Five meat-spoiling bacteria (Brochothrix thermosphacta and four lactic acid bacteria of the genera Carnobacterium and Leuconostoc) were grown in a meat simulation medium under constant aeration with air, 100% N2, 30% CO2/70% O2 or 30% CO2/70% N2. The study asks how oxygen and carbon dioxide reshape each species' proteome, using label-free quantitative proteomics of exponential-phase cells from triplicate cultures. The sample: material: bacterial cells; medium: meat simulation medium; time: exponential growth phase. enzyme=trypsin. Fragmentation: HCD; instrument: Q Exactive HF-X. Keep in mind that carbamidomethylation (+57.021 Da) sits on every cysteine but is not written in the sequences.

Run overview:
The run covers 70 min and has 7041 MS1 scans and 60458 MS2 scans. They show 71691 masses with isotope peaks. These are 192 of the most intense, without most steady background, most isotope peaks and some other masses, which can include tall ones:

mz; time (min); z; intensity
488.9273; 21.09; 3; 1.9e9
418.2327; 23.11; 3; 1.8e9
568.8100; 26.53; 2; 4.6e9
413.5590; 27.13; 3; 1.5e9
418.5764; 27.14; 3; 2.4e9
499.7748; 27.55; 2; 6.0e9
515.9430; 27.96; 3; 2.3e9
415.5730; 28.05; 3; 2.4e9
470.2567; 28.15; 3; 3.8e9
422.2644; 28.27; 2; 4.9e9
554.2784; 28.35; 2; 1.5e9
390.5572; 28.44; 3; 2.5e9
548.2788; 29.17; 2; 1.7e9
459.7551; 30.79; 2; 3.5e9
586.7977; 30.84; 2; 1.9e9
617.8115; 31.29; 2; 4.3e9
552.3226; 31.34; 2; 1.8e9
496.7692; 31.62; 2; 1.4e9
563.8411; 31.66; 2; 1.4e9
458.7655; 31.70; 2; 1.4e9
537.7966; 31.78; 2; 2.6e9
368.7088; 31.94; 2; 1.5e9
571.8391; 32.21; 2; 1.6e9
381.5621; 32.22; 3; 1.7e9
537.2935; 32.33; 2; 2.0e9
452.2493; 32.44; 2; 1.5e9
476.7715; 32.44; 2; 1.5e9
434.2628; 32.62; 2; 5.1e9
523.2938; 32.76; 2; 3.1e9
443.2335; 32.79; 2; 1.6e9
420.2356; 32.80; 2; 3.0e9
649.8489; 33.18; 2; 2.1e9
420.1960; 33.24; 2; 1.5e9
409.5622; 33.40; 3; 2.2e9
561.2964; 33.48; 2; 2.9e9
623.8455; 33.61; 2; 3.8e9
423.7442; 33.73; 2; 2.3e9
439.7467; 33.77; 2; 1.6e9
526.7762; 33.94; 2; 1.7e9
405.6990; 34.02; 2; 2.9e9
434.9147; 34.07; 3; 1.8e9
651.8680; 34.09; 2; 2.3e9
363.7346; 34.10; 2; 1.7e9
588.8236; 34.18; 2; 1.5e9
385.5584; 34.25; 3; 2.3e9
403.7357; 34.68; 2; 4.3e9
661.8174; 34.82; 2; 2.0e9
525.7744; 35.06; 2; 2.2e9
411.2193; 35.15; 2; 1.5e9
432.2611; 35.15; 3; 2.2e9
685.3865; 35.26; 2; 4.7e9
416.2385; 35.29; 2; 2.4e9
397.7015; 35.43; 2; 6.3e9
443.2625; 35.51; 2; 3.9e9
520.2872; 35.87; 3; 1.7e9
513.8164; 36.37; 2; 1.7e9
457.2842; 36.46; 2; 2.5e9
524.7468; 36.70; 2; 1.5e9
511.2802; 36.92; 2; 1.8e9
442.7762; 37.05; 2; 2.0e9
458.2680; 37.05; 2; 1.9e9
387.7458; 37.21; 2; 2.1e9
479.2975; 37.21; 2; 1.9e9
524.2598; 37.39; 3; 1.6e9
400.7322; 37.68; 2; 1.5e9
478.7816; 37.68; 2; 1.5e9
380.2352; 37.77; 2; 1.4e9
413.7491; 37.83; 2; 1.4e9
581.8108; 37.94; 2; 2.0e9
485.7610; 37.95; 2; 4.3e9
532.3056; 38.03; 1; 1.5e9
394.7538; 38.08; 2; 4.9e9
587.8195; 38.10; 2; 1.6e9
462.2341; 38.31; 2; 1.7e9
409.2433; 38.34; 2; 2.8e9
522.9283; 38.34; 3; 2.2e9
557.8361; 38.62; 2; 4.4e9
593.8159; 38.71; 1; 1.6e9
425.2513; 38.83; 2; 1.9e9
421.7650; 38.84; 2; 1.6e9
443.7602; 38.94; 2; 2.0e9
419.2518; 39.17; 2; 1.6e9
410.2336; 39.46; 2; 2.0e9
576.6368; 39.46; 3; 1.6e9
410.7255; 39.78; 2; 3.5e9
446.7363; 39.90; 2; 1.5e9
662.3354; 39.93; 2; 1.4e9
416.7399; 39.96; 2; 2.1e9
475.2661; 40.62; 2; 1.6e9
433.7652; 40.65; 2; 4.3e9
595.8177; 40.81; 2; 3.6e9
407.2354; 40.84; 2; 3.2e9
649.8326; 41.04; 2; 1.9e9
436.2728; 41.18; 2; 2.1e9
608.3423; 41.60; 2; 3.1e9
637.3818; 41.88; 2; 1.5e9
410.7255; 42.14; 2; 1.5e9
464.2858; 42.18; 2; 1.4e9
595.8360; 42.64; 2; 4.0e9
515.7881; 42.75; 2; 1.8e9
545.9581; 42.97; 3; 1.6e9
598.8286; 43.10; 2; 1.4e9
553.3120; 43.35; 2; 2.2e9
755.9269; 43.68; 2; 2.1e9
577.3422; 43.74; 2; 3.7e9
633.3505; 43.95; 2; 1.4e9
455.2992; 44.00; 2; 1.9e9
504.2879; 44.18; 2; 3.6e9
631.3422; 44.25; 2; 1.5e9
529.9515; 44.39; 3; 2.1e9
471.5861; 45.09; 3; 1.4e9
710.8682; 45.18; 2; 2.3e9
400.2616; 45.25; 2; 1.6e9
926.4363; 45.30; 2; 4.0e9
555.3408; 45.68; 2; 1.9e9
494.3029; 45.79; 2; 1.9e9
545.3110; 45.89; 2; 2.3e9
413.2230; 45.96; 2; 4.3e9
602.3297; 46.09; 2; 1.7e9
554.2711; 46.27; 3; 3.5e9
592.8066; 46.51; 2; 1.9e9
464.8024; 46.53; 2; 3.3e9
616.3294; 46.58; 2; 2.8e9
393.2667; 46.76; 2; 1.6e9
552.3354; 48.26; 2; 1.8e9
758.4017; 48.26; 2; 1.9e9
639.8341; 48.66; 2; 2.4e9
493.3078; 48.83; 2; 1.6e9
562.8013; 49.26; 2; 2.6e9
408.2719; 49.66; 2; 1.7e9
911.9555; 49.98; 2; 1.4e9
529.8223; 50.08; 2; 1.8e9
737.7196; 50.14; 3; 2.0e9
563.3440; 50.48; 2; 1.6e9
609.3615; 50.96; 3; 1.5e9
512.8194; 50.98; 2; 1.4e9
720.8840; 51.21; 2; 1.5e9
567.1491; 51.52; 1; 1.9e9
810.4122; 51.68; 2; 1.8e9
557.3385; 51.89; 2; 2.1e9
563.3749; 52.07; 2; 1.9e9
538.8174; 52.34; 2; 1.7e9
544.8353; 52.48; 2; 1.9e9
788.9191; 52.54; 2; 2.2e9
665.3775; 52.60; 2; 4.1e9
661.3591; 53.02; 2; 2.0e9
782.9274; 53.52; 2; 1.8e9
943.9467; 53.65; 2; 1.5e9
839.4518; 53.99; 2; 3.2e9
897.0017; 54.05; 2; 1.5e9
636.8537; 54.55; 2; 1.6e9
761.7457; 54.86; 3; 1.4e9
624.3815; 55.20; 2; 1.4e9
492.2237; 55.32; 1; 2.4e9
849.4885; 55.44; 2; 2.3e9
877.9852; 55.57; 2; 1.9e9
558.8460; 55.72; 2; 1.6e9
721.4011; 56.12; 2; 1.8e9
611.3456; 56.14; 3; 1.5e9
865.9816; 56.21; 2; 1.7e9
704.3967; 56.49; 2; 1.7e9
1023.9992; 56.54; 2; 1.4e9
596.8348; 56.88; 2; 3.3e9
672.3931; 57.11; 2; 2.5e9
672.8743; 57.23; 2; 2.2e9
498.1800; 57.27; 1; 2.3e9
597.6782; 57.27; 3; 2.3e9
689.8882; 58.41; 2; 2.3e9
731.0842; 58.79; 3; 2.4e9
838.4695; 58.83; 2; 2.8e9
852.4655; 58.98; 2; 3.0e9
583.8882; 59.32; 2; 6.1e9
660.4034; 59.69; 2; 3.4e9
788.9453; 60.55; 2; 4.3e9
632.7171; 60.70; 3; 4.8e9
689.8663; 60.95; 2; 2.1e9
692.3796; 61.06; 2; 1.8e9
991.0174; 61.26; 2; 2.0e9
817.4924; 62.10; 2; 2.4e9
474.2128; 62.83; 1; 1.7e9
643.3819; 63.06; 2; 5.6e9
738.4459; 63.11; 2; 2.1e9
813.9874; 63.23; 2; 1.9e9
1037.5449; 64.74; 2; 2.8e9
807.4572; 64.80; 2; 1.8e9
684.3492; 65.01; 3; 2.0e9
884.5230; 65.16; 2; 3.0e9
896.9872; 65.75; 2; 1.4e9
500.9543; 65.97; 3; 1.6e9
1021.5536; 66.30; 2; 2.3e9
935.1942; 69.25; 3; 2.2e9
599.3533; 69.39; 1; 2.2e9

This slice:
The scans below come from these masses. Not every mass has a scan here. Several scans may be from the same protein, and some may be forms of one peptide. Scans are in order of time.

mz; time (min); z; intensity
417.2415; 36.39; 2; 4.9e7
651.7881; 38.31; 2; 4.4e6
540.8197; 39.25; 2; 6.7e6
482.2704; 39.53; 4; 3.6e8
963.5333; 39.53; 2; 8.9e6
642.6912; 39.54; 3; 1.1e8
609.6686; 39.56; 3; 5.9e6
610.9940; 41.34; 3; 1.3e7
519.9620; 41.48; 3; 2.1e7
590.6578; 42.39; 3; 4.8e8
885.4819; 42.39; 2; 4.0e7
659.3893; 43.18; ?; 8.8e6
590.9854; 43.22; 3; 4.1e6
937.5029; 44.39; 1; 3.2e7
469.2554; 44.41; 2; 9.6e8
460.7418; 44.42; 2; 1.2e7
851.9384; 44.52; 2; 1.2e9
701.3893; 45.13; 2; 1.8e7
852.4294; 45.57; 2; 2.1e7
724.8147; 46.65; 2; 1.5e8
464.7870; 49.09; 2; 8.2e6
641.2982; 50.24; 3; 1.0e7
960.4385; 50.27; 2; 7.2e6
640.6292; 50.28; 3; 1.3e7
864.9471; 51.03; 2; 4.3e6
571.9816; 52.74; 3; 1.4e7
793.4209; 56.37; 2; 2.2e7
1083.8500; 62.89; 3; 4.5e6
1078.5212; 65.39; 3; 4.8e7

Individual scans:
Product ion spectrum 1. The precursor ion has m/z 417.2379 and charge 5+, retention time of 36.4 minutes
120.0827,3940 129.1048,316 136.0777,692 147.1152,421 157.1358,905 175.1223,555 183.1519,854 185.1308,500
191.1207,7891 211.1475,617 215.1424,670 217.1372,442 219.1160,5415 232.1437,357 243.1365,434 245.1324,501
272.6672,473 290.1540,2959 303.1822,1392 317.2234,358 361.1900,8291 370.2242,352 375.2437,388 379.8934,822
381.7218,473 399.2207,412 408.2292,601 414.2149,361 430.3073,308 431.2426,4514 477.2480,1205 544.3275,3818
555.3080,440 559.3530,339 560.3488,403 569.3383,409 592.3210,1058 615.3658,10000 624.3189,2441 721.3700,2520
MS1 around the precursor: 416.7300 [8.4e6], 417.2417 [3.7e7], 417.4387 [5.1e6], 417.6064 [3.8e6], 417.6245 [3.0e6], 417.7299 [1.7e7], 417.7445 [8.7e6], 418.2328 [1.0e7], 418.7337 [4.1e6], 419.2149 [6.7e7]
Peak assignments: no assignments
Potential peptides: none found

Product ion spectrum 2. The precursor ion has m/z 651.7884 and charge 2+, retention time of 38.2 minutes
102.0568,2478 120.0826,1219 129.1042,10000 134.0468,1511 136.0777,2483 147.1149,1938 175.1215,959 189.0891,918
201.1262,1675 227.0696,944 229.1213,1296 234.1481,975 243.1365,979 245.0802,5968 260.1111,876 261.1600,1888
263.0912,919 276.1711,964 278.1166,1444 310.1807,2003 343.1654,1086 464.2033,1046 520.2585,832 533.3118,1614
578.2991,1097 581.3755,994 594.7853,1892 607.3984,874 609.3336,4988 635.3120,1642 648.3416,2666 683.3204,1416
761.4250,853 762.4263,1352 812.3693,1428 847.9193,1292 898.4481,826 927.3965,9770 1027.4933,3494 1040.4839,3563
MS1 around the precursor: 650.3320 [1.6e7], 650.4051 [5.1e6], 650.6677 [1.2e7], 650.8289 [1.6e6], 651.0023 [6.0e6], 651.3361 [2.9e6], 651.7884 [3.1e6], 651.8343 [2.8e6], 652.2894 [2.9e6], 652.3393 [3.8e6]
Peak assignments: 134.05 y1; 263.09 y2; 520.26 b4; 683.32 b5; 812.37 b6; 927.40 b7; 464.20 b7^2; 1040.48 b8; 245.08 y2-H2O; 102.06 immonium E; 136.08 immonium Y
Potential peptides: {"YREAYEDLED": "firm, 99%"}

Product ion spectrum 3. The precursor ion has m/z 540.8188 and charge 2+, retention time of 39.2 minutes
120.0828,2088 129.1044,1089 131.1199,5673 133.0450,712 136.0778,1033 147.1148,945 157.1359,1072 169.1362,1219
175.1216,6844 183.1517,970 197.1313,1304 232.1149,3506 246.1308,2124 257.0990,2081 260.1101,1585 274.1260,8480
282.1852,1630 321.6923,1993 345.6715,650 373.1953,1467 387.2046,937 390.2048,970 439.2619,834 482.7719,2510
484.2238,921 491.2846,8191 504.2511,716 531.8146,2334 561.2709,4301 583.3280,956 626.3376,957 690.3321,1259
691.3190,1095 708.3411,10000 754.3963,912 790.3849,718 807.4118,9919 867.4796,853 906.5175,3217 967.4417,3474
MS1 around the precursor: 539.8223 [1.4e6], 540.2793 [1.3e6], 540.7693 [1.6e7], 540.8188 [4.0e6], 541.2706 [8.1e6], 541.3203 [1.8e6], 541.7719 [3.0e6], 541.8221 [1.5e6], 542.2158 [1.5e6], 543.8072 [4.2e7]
Peak assignments: 175.12 y1; 387.20 y3; 321.69 y5^2; 491.28 y8^2; 197.13 b2; 439.26 b4; 906.52 b8; 754.40 y6-NH3; 867.48 y7-NH3; 482.77 y8-NH3^2; 169.14 a2; 531.81 precursor-H2O^2
Potential peptides: {"VPIEVRPDR": "firm, 98%"}

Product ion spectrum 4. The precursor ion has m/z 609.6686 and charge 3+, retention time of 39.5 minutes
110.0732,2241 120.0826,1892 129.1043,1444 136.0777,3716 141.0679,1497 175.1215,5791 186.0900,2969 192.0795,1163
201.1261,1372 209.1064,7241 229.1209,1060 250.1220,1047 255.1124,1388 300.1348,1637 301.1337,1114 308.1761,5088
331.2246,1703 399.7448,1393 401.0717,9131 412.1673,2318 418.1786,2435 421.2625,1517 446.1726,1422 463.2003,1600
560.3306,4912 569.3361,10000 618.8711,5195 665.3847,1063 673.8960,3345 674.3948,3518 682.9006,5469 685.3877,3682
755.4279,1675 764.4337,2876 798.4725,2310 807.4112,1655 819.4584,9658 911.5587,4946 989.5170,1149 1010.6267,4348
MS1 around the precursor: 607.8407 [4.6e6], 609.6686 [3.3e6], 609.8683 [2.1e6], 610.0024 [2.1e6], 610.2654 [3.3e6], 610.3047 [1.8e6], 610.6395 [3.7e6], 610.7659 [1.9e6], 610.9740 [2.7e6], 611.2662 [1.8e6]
Peak assignments: 175.12 y1; 331.22 y2; 399.74 y6^2; 569.34 y9^2; 618.87 y10^2; 682.90 y11^2; 764.43 y12^2; 186.09 b3; 300.13 b4; 463.20 b5; 560.33 y9-H2O^2; 673.90 y11-H2O^2; 755.43 y12-H2O^2; 446.17 b5-NH3; 201.13 int EV-CO; 229.12 int EV; 136.08 immonium Y; 674.39 y11-H2O^2 13C
Potential peptides: {"GGANYQVPIEVRPDRR": "firm, 99%"}

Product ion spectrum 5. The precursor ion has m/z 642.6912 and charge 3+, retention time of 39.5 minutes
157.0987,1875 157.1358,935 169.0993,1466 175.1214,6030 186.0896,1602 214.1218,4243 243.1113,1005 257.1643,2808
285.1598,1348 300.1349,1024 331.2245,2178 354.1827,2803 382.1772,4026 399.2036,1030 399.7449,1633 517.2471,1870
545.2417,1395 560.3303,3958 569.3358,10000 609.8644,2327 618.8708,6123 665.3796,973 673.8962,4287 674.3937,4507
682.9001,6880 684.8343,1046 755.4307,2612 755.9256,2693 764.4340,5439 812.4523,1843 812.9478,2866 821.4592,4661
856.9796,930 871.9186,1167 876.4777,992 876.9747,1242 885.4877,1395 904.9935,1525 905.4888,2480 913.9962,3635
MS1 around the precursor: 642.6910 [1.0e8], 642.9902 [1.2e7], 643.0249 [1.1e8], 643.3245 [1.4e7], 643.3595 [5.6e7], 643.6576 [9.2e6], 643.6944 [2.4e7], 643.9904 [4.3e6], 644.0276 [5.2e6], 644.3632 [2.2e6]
Relative to scan 4, the neutral mass is about 99.07 Da heavier. The two peak together, so the shorter may have broken off the longer in the ion source. Recurring here: scan 4's y1, y2, y6^2, y9^2, y10^2, y11^2 and y12^2. Shifted by that mass: scan 4's b3 to 285.16 (b4 here), b4 to 399.20 (b5 here).
Peak assignments: 175.12 y1; 331.22 y2; 399.74 y6^2; 569.34 y9^2; 618.87 y10^2; 682.90 y11^2; 764.43 y12^2; 821.46 y13^2; 856.98 y14^2; 885.49 y15^2; 914.00 y16^2; 157.10 b2; 214.12 b3; 285.16 b4; 399.20 b5; 876.48 b16^2; 560.33 y9-H2O^2; 609.86 y10-H2O^2; 673.90 y11-H2O^2; 674.39 y11-NH3^2; 755.43 y12-H2O^2; 755.93 y12-NH3^2; 812.45 y13-H2O^2; 812.95 y13-NH3^2; 876.97 y15-NH3^2; 904.99 y16-H2O^2; 905.49 y16-NH3^2; 382.18 b5-NH3; 545.24 b6-NH3; 257.16 a4; 186.09 int AN; 243.11 int GAN; 300.13 int GGAN
Potential peptides: {"VGGANYQVPIEVRPDRR": "firm, 99%"}

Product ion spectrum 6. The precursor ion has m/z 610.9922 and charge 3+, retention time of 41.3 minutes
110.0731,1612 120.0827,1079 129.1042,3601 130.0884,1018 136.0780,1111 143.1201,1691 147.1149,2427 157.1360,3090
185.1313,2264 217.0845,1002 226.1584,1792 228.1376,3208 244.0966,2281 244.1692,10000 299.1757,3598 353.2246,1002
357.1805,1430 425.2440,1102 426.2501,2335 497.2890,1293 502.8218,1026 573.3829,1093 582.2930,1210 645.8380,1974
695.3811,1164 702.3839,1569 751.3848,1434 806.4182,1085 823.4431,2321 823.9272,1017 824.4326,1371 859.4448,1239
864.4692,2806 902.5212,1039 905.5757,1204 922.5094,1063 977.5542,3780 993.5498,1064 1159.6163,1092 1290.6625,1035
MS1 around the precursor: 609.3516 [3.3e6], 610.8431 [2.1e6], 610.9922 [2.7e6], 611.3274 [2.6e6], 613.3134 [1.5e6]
Peak assignments: 147.11 y1; 573.38 y6; 902.52 y9; 1159.62 y12; 1290.66 y13; 645.84 y13^2; 702.38 y14^2; 823.93 y16^2; 859.44 y17^2; 185.13 b2; 299.18 b3; 129.10 y1-H2O; 130.09 y1-NH3; 157.14 a2; 357.18 int NEI; 824.43 y16^2 13C
Potential peptides: {"LANEIMDAANNTGAAVKK": "good, 90%"}
Likely also present: LNAVQLSYNAK (2+, m/z 610.84): 228.14 b2; 695.38 y6; 823.44 y7; 922.51 y8; 993.55 y9

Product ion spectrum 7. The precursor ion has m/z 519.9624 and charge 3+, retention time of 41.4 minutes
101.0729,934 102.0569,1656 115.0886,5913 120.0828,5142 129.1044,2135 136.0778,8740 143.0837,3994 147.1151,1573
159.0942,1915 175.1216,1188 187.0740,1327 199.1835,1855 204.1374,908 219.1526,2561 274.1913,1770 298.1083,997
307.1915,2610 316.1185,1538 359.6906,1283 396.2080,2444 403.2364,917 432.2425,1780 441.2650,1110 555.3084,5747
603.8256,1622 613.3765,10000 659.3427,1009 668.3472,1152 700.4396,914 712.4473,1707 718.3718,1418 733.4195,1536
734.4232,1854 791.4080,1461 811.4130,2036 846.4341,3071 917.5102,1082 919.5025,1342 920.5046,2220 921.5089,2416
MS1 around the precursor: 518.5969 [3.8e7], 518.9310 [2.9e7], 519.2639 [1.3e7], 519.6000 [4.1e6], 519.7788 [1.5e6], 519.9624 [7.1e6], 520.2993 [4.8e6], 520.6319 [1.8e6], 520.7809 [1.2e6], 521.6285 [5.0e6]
Peak assignments: 175.12 y1; 274.19 y2; 403.24 y3; 613.38 y5; 307.19 y5^2; 712.45 y6; 441.27 b5; 555.31 b6; 718.37 b7; 359.69 b7^2; 846.43 b8; 120.08 b2-NH3^2; 101.07 immonium Q; 102.06 immonium E; 136.08 immonium Y
Potential peptides: {"RVGGANYQVPIEVR": "firm, 99%"}

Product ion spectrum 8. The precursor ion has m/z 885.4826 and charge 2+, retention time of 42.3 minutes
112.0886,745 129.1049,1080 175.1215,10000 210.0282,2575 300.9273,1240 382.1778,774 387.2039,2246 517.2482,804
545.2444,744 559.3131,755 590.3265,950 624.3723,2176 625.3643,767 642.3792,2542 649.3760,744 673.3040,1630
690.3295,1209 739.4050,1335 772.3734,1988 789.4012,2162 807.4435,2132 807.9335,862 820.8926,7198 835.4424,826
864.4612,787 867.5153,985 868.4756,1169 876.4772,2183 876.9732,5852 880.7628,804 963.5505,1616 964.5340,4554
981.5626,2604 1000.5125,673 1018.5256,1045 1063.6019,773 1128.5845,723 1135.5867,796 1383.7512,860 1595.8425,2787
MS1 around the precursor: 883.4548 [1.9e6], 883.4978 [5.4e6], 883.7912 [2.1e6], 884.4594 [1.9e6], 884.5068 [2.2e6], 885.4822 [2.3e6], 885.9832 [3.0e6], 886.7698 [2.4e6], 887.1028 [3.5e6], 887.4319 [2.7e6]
Relative to scan 3, the neutral mass is about 689.33 Da heavier. The peaks in common include that scan's y1 and y3. Moved by the same mass: that scan's b4 to 1128.58 (b11 here), b8 to 1595.84 (b15 here).
Peak assignments: 175.12 y1; 387.20 y3; 642.38 y5; 981.56 y8; 690.33 b7; 789.40 b8; 1128.58 b11; 1383.75 b13; 1595.84 b15; 624.37 y5-H2O; 963.55 y8-H2O; 964.53 y8-NH3; 1063.60 y9-NH3; 382.18 b5-NH3; 545.24 b6-NH3; 673.30 b7-NH3; 772.37 b8-NH3; 129.10 a2; 876.48 precursor-H2O^2; 876.97 precursor-NH3^2; 112.09 immonium R-NH3
Potential peptides: {"VGGANYQVPIEVRPDR": "good, 90%"}

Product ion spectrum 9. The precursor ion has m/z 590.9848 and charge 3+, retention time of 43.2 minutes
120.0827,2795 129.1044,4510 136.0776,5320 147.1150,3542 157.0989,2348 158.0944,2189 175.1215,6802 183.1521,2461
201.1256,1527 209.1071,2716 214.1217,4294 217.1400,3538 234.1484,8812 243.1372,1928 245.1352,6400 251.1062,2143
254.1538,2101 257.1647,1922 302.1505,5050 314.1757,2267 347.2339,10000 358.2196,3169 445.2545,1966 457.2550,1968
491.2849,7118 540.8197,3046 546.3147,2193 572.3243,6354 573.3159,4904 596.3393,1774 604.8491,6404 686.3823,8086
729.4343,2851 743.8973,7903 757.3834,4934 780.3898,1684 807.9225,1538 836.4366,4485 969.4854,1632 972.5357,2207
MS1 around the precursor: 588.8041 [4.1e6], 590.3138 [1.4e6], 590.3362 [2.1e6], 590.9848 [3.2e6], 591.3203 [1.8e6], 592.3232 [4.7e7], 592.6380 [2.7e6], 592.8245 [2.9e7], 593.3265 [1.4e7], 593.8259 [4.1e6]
Against scan 5, this peptide measures about 155.12 Da lighter. Shared peaks include that scan's b2, b3 and y1. Shifted by that mass, divided by the ion's charge: that scan's y13^2 to 743.90 (y12^2 here), y15^2 to 807.92 (y14^2 here), y16^2 to 836.44 (y15^2 here).
Peak assignments: 175.12 y1; 491.28 y8^2; 540.82 y9^2; 604.85 y10^2; 686.38 y11^2; 743.90 y12^2; 807.92 y14^2; 836.44 y15^2; 157.10 b2; 214.12 b3; 158.09 y1-NH3; 596.34 y10-NH3^2; 129.10 a2; 243.14 int IE; 136.08 immonium Y
Potential peptides: {"VGGAN[+0.9840]YQVPIEVRPDR": "firm, 99%"}

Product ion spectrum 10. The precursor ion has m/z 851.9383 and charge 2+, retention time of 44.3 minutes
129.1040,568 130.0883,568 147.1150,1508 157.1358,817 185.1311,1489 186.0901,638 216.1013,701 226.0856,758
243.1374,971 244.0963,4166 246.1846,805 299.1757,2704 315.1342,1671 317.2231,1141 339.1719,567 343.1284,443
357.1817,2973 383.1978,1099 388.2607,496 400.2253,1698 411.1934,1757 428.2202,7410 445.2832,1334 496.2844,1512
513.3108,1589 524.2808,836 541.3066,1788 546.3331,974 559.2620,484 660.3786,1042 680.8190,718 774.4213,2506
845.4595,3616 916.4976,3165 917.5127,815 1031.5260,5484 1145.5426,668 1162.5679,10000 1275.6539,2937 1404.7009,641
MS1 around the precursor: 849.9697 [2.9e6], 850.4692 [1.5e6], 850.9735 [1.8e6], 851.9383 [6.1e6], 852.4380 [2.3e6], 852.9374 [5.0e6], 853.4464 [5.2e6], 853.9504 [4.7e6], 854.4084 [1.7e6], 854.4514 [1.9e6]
Relative to scan 6, this peptide measures about 128.09 Da lighter. Shared peaks include that scan's b2, b3 and y1. Moved by the same mass: that scan's y6 to 445.28 (y5 here), y9 to 774.42 (y8 here), y12 to 1031.53 (y11 here), y13 to 1162.57 (y12 here).
Peak assignments: 147.12 y1; 246.18 y2; 317.22 y3; 388.26 y4; 445.28 y5; 546.33 y6; 660.38 y7; 774.42 y8; 845.46 y9; 916.50 y10; 1031.53 y11; 1162.57 y12; 1275.65 y13; 1404.70 y14; 185.13 b2; 299.18 b3; 428.22 b4; 541.31 b5; 129.10 y1-H2O; 130.09 y1-NH3; 1145.54 y12-NH3; 411.19 b4-NH3; 524.28 b5-NH3; 157.14 a2; 400.23 a4; 513.31 a5; 186.09 int AN; 216.10 int NT; 226.09 int NE-H2O; 243.14 int EI; 244.10 int NE; 315.13 int ANE; 339.17 int NEI-H2O; 357.18 int NEI
Potential peptides: {"LANEIMDAANNTGAAVK": "firm, 99%"}

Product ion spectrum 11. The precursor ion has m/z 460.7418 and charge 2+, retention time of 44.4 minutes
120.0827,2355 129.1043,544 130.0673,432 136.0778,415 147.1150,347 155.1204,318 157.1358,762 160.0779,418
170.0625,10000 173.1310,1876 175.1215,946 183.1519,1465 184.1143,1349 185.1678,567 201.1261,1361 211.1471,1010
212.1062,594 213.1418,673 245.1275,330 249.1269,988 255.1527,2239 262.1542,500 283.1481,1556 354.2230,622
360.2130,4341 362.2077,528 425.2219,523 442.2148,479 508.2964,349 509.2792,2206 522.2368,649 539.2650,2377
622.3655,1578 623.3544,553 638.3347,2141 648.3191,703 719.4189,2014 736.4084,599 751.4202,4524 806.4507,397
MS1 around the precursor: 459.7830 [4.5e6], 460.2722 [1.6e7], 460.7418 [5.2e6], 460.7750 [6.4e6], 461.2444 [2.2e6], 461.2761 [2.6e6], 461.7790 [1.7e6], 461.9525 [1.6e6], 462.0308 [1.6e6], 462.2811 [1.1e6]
Peak assignments: no assignments
Potential peptides: no confident match

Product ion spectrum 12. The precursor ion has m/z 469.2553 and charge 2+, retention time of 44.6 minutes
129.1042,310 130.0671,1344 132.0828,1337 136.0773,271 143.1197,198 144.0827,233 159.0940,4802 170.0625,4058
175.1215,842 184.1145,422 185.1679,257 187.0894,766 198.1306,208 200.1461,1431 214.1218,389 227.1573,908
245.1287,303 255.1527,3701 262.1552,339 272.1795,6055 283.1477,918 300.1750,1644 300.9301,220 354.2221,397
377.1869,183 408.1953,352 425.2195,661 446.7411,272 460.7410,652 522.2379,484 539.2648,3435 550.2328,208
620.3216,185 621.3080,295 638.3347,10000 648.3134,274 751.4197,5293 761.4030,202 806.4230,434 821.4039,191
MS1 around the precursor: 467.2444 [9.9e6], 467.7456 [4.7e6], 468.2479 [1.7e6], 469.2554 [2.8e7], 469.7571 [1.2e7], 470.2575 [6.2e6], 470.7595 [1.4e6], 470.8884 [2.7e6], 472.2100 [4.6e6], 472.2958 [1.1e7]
Peak assignments: 175.12 y1; 262.16 y2; 425.22 y3; 539.26 y4; 638.33 y5; 751.42 y6; 300.18 b2; 245.13 y2-NH3; 408.20 y3-NH3; 522.24 y4-NH3; 620.32 y5-H2O; 621.31 y5-NH3; 272.18 a2; 460.74 precursor-NH3^2; 214.12 int VN; 377.19 int VNY; 136.08 immonium Y; 159.09 immonium W
Potential peptides: {"WLVNYSR": "firm, 99%"}

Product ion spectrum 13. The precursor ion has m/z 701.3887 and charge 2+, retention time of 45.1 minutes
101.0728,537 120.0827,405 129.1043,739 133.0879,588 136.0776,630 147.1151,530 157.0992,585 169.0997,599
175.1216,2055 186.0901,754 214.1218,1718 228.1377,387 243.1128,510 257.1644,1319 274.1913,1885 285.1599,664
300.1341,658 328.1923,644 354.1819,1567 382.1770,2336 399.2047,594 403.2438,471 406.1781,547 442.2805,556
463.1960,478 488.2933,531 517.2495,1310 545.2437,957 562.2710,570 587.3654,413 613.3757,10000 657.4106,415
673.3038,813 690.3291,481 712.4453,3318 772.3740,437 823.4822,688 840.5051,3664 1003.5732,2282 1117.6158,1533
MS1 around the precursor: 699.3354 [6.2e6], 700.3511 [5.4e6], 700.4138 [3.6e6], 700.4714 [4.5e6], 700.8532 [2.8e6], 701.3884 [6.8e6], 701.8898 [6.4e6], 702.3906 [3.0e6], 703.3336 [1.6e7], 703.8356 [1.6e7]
Against scan 7, the neutral mass is about 156.10 Da lighter. The peaks in common include that scan's y1, y2, y5 and y6. Moved by the same mass: that scan's b5 to 285.16 (b4 here), b6 to 399.20 (b5 here), b7 to 562.27 (b6 here), b8 to 690.33 (b7 here).
Peak assignments: 175.12 y1; 274.19 y2; 613.38 y5; 712.45 y6; 840.51 y7; 1003.57 y8; 1117.62 y9; 157.10 b2; 214.12 b3; 285.16 b4; 399.20 b5; 562.27 b6; 690.33 b7; 257.16 y2-NH3; 823.48 y7-NH3; 382.18 b5-NH3; 545.24 b6-NH3; 673.30 b7-NH3; 772.37 b8-NH3; 129.10 a2; 186.09 int AN; 228.14 int QV; 243.11 int GAN; 300.13 int GGAN; 406.18 int NYQ; 101.07 immonium Q; 136.08 immonium Y
Potential peptides: {"VGGANYQVPIEVR": "firm, 99%"}

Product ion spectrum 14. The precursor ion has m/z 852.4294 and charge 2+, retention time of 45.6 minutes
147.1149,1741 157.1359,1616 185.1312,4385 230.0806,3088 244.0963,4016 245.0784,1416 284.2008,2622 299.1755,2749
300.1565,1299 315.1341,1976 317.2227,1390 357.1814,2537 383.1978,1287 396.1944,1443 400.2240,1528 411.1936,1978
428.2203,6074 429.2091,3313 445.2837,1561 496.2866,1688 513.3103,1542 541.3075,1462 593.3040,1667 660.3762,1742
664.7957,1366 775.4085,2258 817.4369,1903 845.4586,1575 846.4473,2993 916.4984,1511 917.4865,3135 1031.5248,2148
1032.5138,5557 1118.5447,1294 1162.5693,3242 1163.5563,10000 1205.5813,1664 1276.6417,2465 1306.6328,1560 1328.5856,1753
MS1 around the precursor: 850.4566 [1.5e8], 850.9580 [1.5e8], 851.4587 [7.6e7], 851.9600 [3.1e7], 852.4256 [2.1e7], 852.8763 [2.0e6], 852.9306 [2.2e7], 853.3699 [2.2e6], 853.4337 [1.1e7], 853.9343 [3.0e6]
Relative to scan 10, this peptide measures about 0.98 Da heavier. Recurring here: that scan's b2, b3, b4, b5, y1, y3, y5 and y7. Moved by the same mass: scan 10's y8 to 775.41, y9 to 846.45, y10 to 917.49, y11 to 1032.51, y12 to 1163.56.
Peak assignments: 147.11 y1; 317.22 y3; 445.28 y5; 660.38 y7; 775.41 y8; 846.45 y9; 917.49 y10; 1032.51 y11; 1163.56 y12; 1276.64 y13; 185.13 b2; 299.18 b3; 428.22 b4; 541.31 b5; 411.19 b4-NH3; 157.14 a2; 400.22 a4; 513.31 a5; 230.08 int N[+0.9840]N; 244.10 int NE; 315.13 int ANE; 357.18 int NEI
Potential peptides: {"LANEIMDAAN[+0.9840]NTGAAVK": "good, 95%"}

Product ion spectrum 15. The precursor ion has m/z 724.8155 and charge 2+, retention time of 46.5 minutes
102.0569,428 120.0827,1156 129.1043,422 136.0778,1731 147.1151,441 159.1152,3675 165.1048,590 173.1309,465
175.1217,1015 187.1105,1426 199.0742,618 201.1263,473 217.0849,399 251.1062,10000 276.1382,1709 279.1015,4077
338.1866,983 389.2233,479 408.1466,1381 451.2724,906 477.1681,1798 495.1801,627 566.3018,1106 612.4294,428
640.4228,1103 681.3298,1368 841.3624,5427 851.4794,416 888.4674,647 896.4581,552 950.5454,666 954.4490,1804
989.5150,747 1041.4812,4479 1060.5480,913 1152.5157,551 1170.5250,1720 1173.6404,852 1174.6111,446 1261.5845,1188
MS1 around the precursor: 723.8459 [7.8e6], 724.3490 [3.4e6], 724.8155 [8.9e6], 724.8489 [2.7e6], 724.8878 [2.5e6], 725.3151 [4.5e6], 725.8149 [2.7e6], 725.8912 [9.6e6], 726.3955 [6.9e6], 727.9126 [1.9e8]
Peak assignments: 175.12 y1; 338.19 y2; 451.27 y3; 566.30 y4; 681.33 y5; 841.36 y6; 954.45 y7; 1041.48 y8; 1170.53 y9; 279.10 b2; 408.15 b3; 495.18 b4; 1152.52 y9-H2O; 477.17 b4-H2O; 251.11 a2; 173.13 int SI-CO; 199.07 int ES-H2O; 201.13 int SI; 217.08 int ES; 102.06 immonium E; 136.08 immonium Y
Potential peptides: {"DYESICDDIYR": "firm, 99%"}

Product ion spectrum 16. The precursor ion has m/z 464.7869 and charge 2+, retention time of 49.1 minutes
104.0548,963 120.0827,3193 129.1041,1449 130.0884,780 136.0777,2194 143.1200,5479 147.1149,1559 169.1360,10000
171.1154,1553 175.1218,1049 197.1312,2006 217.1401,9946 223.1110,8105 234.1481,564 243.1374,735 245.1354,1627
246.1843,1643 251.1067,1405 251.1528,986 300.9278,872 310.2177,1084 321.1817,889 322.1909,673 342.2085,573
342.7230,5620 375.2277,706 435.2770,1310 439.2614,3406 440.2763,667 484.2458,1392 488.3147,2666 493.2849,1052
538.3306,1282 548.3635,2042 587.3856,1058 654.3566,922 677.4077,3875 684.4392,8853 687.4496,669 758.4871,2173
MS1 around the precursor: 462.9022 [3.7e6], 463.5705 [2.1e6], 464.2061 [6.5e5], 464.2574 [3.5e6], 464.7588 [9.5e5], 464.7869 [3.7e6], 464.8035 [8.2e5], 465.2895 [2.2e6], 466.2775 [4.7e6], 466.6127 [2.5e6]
Peak assignments: 147.11 y1; 246.18 y2; 375.23 y3; 488.31 y4; 587.39 y5; 684.44 y6; 342.72 y6^2; 245.14 b2; 129.10 y1-H2O; 130.09 y1-NH3; 217.14 a2; 310.22 int PVL; 342.21 int VLE; 439.26 int PVLE; 538.33 int PVLEV; 104.05 immonium M
Potential peptides: {"IMPVLEVK": "firm, 99%"}

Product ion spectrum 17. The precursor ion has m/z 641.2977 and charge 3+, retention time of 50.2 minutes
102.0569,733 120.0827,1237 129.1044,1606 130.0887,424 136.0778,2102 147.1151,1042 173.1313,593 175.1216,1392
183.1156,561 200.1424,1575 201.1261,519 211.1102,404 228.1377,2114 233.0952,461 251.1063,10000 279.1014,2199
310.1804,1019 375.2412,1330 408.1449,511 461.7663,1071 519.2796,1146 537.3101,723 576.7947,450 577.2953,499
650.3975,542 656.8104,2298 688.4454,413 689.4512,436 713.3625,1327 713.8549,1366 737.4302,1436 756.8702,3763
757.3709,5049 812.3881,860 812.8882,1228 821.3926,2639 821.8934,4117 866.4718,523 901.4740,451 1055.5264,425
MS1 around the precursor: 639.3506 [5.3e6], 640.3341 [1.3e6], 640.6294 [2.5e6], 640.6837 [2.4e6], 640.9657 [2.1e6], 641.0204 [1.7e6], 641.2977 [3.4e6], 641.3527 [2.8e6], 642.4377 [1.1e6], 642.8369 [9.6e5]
Peak assignments: 175.12 y1; 375.24 y3; 461.77 y7^2; 519.28 y8^2; 576.79 y9^2; 656.81 y10^2; 756.87 y12^2; 821.39 y13^2; 279.10 b2; 408.14 b3; 812.39 y13-H2O^2; 251.11 a2; 173.13 int SI-CO; 183.12 int SI-H2O; 201.13 int SI; 102.06 immonium E; 136.08 immonium Y; 577.30 y9^2 13C; 757.37 y12^2 13C; 812.89 y13-H2O^2 13C; 821.89 y13^2 13C
Potential peptides: {"DYESICDDIYRDSIR selected as M+2": "firm, 99%"}

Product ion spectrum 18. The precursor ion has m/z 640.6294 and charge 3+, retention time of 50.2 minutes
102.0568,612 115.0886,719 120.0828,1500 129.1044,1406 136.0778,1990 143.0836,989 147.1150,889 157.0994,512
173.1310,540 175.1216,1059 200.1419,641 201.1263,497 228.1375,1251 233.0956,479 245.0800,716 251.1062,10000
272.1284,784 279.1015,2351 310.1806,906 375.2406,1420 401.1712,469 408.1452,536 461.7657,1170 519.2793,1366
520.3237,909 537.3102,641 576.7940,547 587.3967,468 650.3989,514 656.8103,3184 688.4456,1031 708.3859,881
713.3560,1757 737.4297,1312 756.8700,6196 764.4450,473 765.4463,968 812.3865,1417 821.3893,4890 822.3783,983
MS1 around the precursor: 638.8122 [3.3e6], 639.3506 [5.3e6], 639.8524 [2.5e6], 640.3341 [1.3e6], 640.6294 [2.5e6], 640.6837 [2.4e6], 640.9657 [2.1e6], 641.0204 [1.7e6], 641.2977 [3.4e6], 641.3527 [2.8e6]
Relative to scan 15, the neutral mass is about 471.25 Da heavier. Shared peaks include scan 15's b2, b3 and y1.
Peak assignments: 175.12 y1; 375.24 y3; 461.77 y7^2; 519.28 y8^2; 576.79 y9^2; 656.81 y10^2; 713.36 y11^2; 756.87 y12^2; 821.39 y13^2; 279.10 b2; 408.15 b3; 812.39 y13-H2O^2; 251.11 a2; 173.13 int SI-CO; 201.13 int SI; 102.06 immonium E; 136.08 immonium Y
Potential peptides: {"DYESICDDIYRDSIR": "firm, 99%"}

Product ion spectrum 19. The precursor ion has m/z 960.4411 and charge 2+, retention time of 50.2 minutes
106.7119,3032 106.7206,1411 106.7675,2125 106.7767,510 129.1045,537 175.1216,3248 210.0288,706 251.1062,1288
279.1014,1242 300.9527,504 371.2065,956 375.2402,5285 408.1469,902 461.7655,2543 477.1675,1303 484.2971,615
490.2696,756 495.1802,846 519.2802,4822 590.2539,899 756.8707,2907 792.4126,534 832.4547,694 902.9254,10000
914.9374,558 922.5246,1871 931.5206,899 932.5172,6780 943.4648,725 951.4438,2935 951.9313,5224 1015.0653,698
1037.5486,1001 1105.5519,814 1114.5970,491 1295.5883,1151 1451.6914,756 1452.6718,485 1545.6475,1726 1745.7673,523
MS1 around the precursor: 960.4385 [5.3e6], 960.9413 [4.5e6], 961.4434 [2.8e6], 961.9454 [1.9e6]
Same neutral mass as scan 18, in a different charge state and at about the same time. Recurring here: scan 18's b2, b3, y1, y3, y7^2, y8^2 and y12^2.
Peak assignments: 175.12 y1; 375.24 y3; 490.27 y4; 922.52 y7; 461.77 y7^2; 1037.55 y8; 519.28 y8^2; 756.87 y12^2; 902.93 y14^2; 279.10 b2; 408.15 b3; 495.18 b4; 1545.65 b12; 1745.77 b14; 792.41 y6-NH3; 1295.59 y10-NH3; 477.17 b4-H2O; 590.25 b5-H2O; 251.11 a2; 951.44 precursor-H2O^2; 951.93 precursor-NH3^2
Potential peptides: {"DYESICDDIYRDSIR": "firm, 99%"}

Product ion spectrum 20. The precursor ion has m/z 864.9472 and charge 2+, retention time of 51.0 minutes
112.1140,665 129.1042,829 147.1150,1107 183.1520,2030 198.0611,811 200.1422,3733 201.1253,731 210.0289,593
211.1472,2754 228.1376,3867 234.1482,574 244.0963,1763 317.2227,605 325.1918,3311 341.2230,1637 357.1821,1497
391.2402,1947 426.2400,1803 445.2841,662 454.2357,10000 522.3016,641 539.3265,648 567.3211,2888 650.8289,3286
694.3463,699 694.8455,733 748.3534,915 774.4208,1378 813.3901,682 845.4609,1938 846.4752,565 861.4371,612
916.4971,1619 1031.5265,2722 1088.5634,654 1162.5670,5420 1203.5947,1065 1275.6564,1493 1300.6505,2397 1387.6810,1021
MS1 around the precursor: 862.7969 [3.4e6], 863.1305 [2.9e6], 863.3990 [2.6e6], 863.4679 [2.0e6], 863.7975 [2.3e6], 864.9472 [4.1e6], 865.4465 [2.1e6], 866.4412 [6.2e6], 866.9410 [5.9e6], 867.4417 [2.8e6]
Compared with scan 10, this peptide measures about 26.02 Da heavier. Recurring here: that scan's y3, y5, y8, y9, y10, y11, y12 and y13. Moved by the same mass: that scan's b2 to 211.15, b3 to 325.19, b4 to 454.24, b5 to 567.32.
Peak assignments: 147.12 y1; 317.22 y3; 445.28 y5; 774.42 y8; 845.46 y9; 916.50 y10; 1031.53 y11; 1162.57 y12; 1275.66 y13; 211.15 b2; 325.19 b3; 454.24 b4; 567.32 b5; 813.39 b7; 129.10 y1-H2O; 1387.68 y14-NH3; 694.35 y14-NH3^2; 112.11 a1; 183.15 a2; 426.24 a4; 539.33 a5; 244.10 int NE; 357.18 int NEI; 694.85 y14-NH3^2 13C
Potential peptides: {"[+26.0157]-LANEIMDAANNTGAAVK": "good, 85%", "another sequence or form": "speculative, 15%"}

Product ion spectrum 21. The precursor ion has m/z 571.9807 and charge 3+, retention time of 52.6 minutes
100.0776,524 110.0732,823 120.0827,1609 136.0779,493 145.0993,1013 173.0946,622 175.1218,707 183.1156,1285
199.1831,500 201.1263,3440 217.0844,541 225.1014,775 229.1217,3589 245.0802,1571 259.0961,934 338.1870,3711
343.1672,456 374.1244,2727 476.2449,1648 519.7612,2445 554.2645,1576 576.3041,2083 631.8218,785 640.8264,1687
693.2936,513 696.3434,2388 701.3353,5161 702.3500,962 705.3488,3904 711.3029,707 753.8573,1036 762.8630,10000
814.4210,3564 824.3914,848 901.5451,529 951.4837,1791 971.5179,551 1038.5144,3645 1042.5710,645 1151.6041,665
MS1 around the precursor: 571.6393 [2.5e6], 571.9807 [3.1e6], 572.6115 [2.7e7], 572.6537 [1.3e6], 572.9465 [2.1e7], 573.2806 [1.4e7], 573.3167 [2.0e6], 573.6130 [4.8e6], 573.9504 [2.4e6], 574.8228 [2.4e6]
Peak assignments: 971.52 y8; 1042.57 y9; 173.09 b2; 145.10 a2; 120.08 immonium F; 136.08 immonium Y
Potential peptides: {"ATADISIATGYIFDKK": "tentative, 60%", "another sequence or form": "tentative, 40%"}

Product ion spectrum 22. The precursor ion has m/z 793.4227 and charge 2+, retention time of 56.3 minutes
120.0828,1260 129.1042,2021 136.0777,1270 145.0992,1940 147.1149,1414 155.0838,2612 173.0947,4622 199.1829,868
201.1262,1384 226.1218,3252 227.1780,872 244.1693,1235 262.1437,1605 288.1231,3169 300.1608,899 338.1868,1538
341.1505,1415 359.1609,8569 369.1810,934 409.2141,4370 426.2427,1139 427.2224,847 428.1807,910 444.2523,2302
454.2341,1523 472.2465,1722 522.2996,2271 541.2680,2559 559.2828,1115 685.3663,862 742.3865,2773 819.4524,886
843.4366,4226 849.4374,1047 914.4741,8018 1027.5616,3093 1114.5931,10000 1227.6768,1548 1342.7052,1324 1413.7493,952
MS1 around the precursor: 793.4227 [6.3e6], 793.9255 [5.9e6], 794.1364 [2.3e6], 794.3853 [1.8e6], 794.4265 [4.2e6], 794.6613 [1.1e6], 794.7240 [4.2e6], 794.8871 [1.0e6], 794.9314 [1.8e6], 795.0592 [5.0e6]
Peak assignments: 147.11 y1; 262.14 y2; 409.21 y3; 522.30 y4; 685.37 y5; 742.39 y6; 843.44 y7; 914.47 y8; 1027.56 y9; 1114.59 y10; 1227.68 y11; 1342.71 y12; 1413.75 y13; 173.09 b2; 359.16 b4; 472.25 b5; 559.28 b6; 129.10 y1-H2O; 155.08 b2-H2O; 226.12 b3-H2O; 341.15 b4-H2O; 454.23 b5-H2O; 541.27 b6-H2O; 145.10 a2; 444.25 a5; 201.13 int IS; 288.12 int TAD; 300.16 int ADI; 120.08 immonium F; 136.08 immonium Y
Potential peptides: {"ATADISIATGYIFDK": "firm, 99%"}

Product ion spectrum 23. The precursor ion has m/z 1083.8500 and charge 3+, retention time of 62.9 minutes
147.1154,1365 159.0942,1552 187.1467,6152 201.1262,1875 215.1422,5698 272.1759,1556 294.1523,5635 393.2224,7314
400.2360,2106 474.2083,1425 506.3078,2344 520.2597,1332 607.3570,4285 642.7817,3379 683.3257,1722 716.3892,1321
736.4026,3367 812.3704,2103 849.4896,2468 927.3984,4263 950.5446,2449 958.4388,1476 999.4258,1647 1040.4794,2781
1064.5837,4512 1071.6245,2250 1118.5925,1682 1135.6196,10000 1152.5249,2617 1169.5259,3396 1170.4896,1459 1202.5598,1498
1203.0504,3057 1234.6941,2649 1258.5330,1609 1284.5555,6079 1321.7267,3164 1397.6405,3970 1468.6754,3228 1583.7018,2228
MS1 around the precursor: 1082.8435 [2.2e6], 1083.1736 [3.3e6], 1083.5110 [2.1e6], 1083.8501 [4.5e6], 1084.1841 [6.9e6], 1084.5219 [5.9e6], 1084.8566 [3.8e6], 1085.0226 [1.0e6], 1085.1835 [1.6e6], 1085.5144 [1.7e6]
Against scan 2, the neutral mass is about 1946.97 Da heavier. The peaks in common include scan 2's b4, b5, b6, b7 and b8.
Peak assignments: 147.12 y1; 294.15 y2; 393.22 y3; 506.31 y4; 607.36 y5; 736.40 y6; 849.49 y7; 950.54 y8; 1064.58 y9; 1135.62 y10; 1234.69 y11; 1321.73 y12; 520.26 b4; 683.33 b5; 812.37 b6; 927.40 b7; 1040.48 b8; 1169.53 b9; 1284.56 b10; 642.78 b10^2; 1397.64 b11; 1468.68 b12; 1583.70 b13; 1071.62 y10-CH4SO; 1118.59 y10-NH3; 716.39 y13-H2O^2; 999.43 b17-H2O^2; 187.15 int TL-CO; 215.14 int TL
Potential peptides: {"YREAYEDLEDIADGCQSVANTLETIVM[+15.9949]K": "firm, 99%"}

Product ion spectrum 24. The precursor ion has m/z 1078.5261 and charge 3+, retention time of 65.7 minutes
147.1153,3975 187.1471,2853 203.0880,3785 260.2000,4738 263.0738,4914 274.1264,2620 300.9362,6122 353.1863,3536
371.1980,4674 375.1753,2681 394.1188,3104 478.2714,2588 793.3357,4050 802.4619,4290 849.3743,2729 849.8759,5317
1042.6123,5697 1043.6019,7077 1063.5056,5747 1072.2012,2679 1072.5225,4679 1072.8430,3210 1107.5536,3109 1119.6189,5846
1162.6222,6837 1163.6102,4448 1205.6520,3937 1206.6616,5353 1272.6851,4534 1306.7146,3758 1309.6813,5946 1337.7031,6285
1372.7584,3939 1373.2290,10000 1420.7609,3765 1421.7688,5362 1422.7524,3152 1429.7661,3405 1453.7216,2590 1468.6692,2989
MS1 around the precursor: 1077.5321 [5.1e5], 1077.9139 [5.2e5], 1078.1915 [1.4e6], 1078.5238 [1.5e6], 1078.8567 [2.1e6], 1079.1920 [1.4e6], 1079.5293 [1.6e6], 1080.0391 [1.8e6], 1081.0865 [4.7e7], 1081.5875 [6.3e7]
Peak assignments: 147.12 y1; 1119.62 y10; 1468.67 b12; 1072.84 precursor-NH3^3
Potential peptides: {"YREAYEDLEDIADGCQSVANTLETIVMK": "tentative, 60%", "another sequence or form": "tentative, 40%"}

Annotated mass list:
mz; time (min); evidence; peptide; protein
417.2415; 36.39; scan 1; unlabelled; -
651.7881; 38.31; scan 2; YREAYEDLED; ykaA
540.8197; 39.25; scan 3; VPIEVRPDR; rpsG
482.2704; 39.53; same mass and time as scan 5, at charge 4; VGGANYQVPIEVRPDRR; rpsG
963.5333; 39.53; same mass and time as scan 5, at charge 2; VGGANYQVPIEVRPDRR; rpsG
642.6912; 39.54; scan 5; VGGANYQVPIEVRPDRR; rpsG
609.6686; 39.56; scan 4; GGANYQVPIEVRPDRR; rpsG
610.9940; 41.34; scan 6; LANEIMDAANNTGAAVKK; rpsG
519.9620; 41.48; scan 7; RVGGANYQVPIEVR; rpsG
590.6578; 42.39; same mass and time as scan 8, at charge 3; VGGANYQVPIEVRPDR; rpsG
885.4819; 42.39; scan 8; VGGANYQVPIEVRPDR; rpsG
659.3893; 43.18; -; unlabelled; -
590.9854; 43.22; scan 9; VGGAN[+0.9840]YQVPIEVRPDR; rpsG
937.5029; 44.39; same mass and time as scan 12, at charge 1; WLVNYSR; rpsG
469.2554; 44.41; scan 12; WLVNYSR; rpsG
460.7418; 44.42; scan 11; unlabelled; -
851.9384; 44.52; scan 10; LANEIMDAANNTGAAVK; rpsG
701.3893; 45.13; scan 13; VGGANYQVPIEVR; rpsG
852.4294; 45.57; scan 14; LANEIMDAAN[+0.9840]NTGAAVK; rpsG
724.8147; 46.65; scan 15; DYESICDDIYR; ykaA
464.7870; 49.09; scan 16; IMPVLEVK; rpsG
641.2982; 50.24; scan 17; DYESICDDIYRDSIR selected as M+2; ykaA
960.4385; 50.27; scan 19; DYESICDDIYRDSIR; ykaA
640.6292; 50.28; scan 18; DYESICDDIYRDSIR; ykaA
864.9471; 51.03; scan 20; [+26.0157]-LANEIMDAANNTGAAVK; rpsG
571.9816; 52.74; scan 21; ATADISIATGYIFDKK (uncertain); ykaA, if the peptide is right
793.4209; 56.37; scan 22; ATADISIATGYIFDK; ykaA
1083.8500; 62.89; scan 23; YREAYEDLEDIADGCQSVANTLETIVM[+15.9949]K; ykaA
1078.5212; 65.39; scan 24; YREAYEDLEDIADGCQSVANTLETIVMK (uncertain); ykaA, if the peptide is right

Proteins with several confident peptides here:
- Scans 2, 15, 17, 18, 19, 22 and 23: 5 peptides of Putative PitB transporter accessory protein (ykaA, A0A2X0QN62). These scans cover residues 120-134, 148-162 and 177-204 of its 206 residues. Scans 21 and 24 may belong here too.
- Scans 3, 4, 5, 6, 7, 8, 9, 10, 12, 13, 14, 16 and 20: 10 peptides of Small ribosomal subunit protein uS7 (rpsG, A0A1D2LJ94). These scans cover residues 69-76, 79-96, 103-109 and 120-137 of its 156 residues.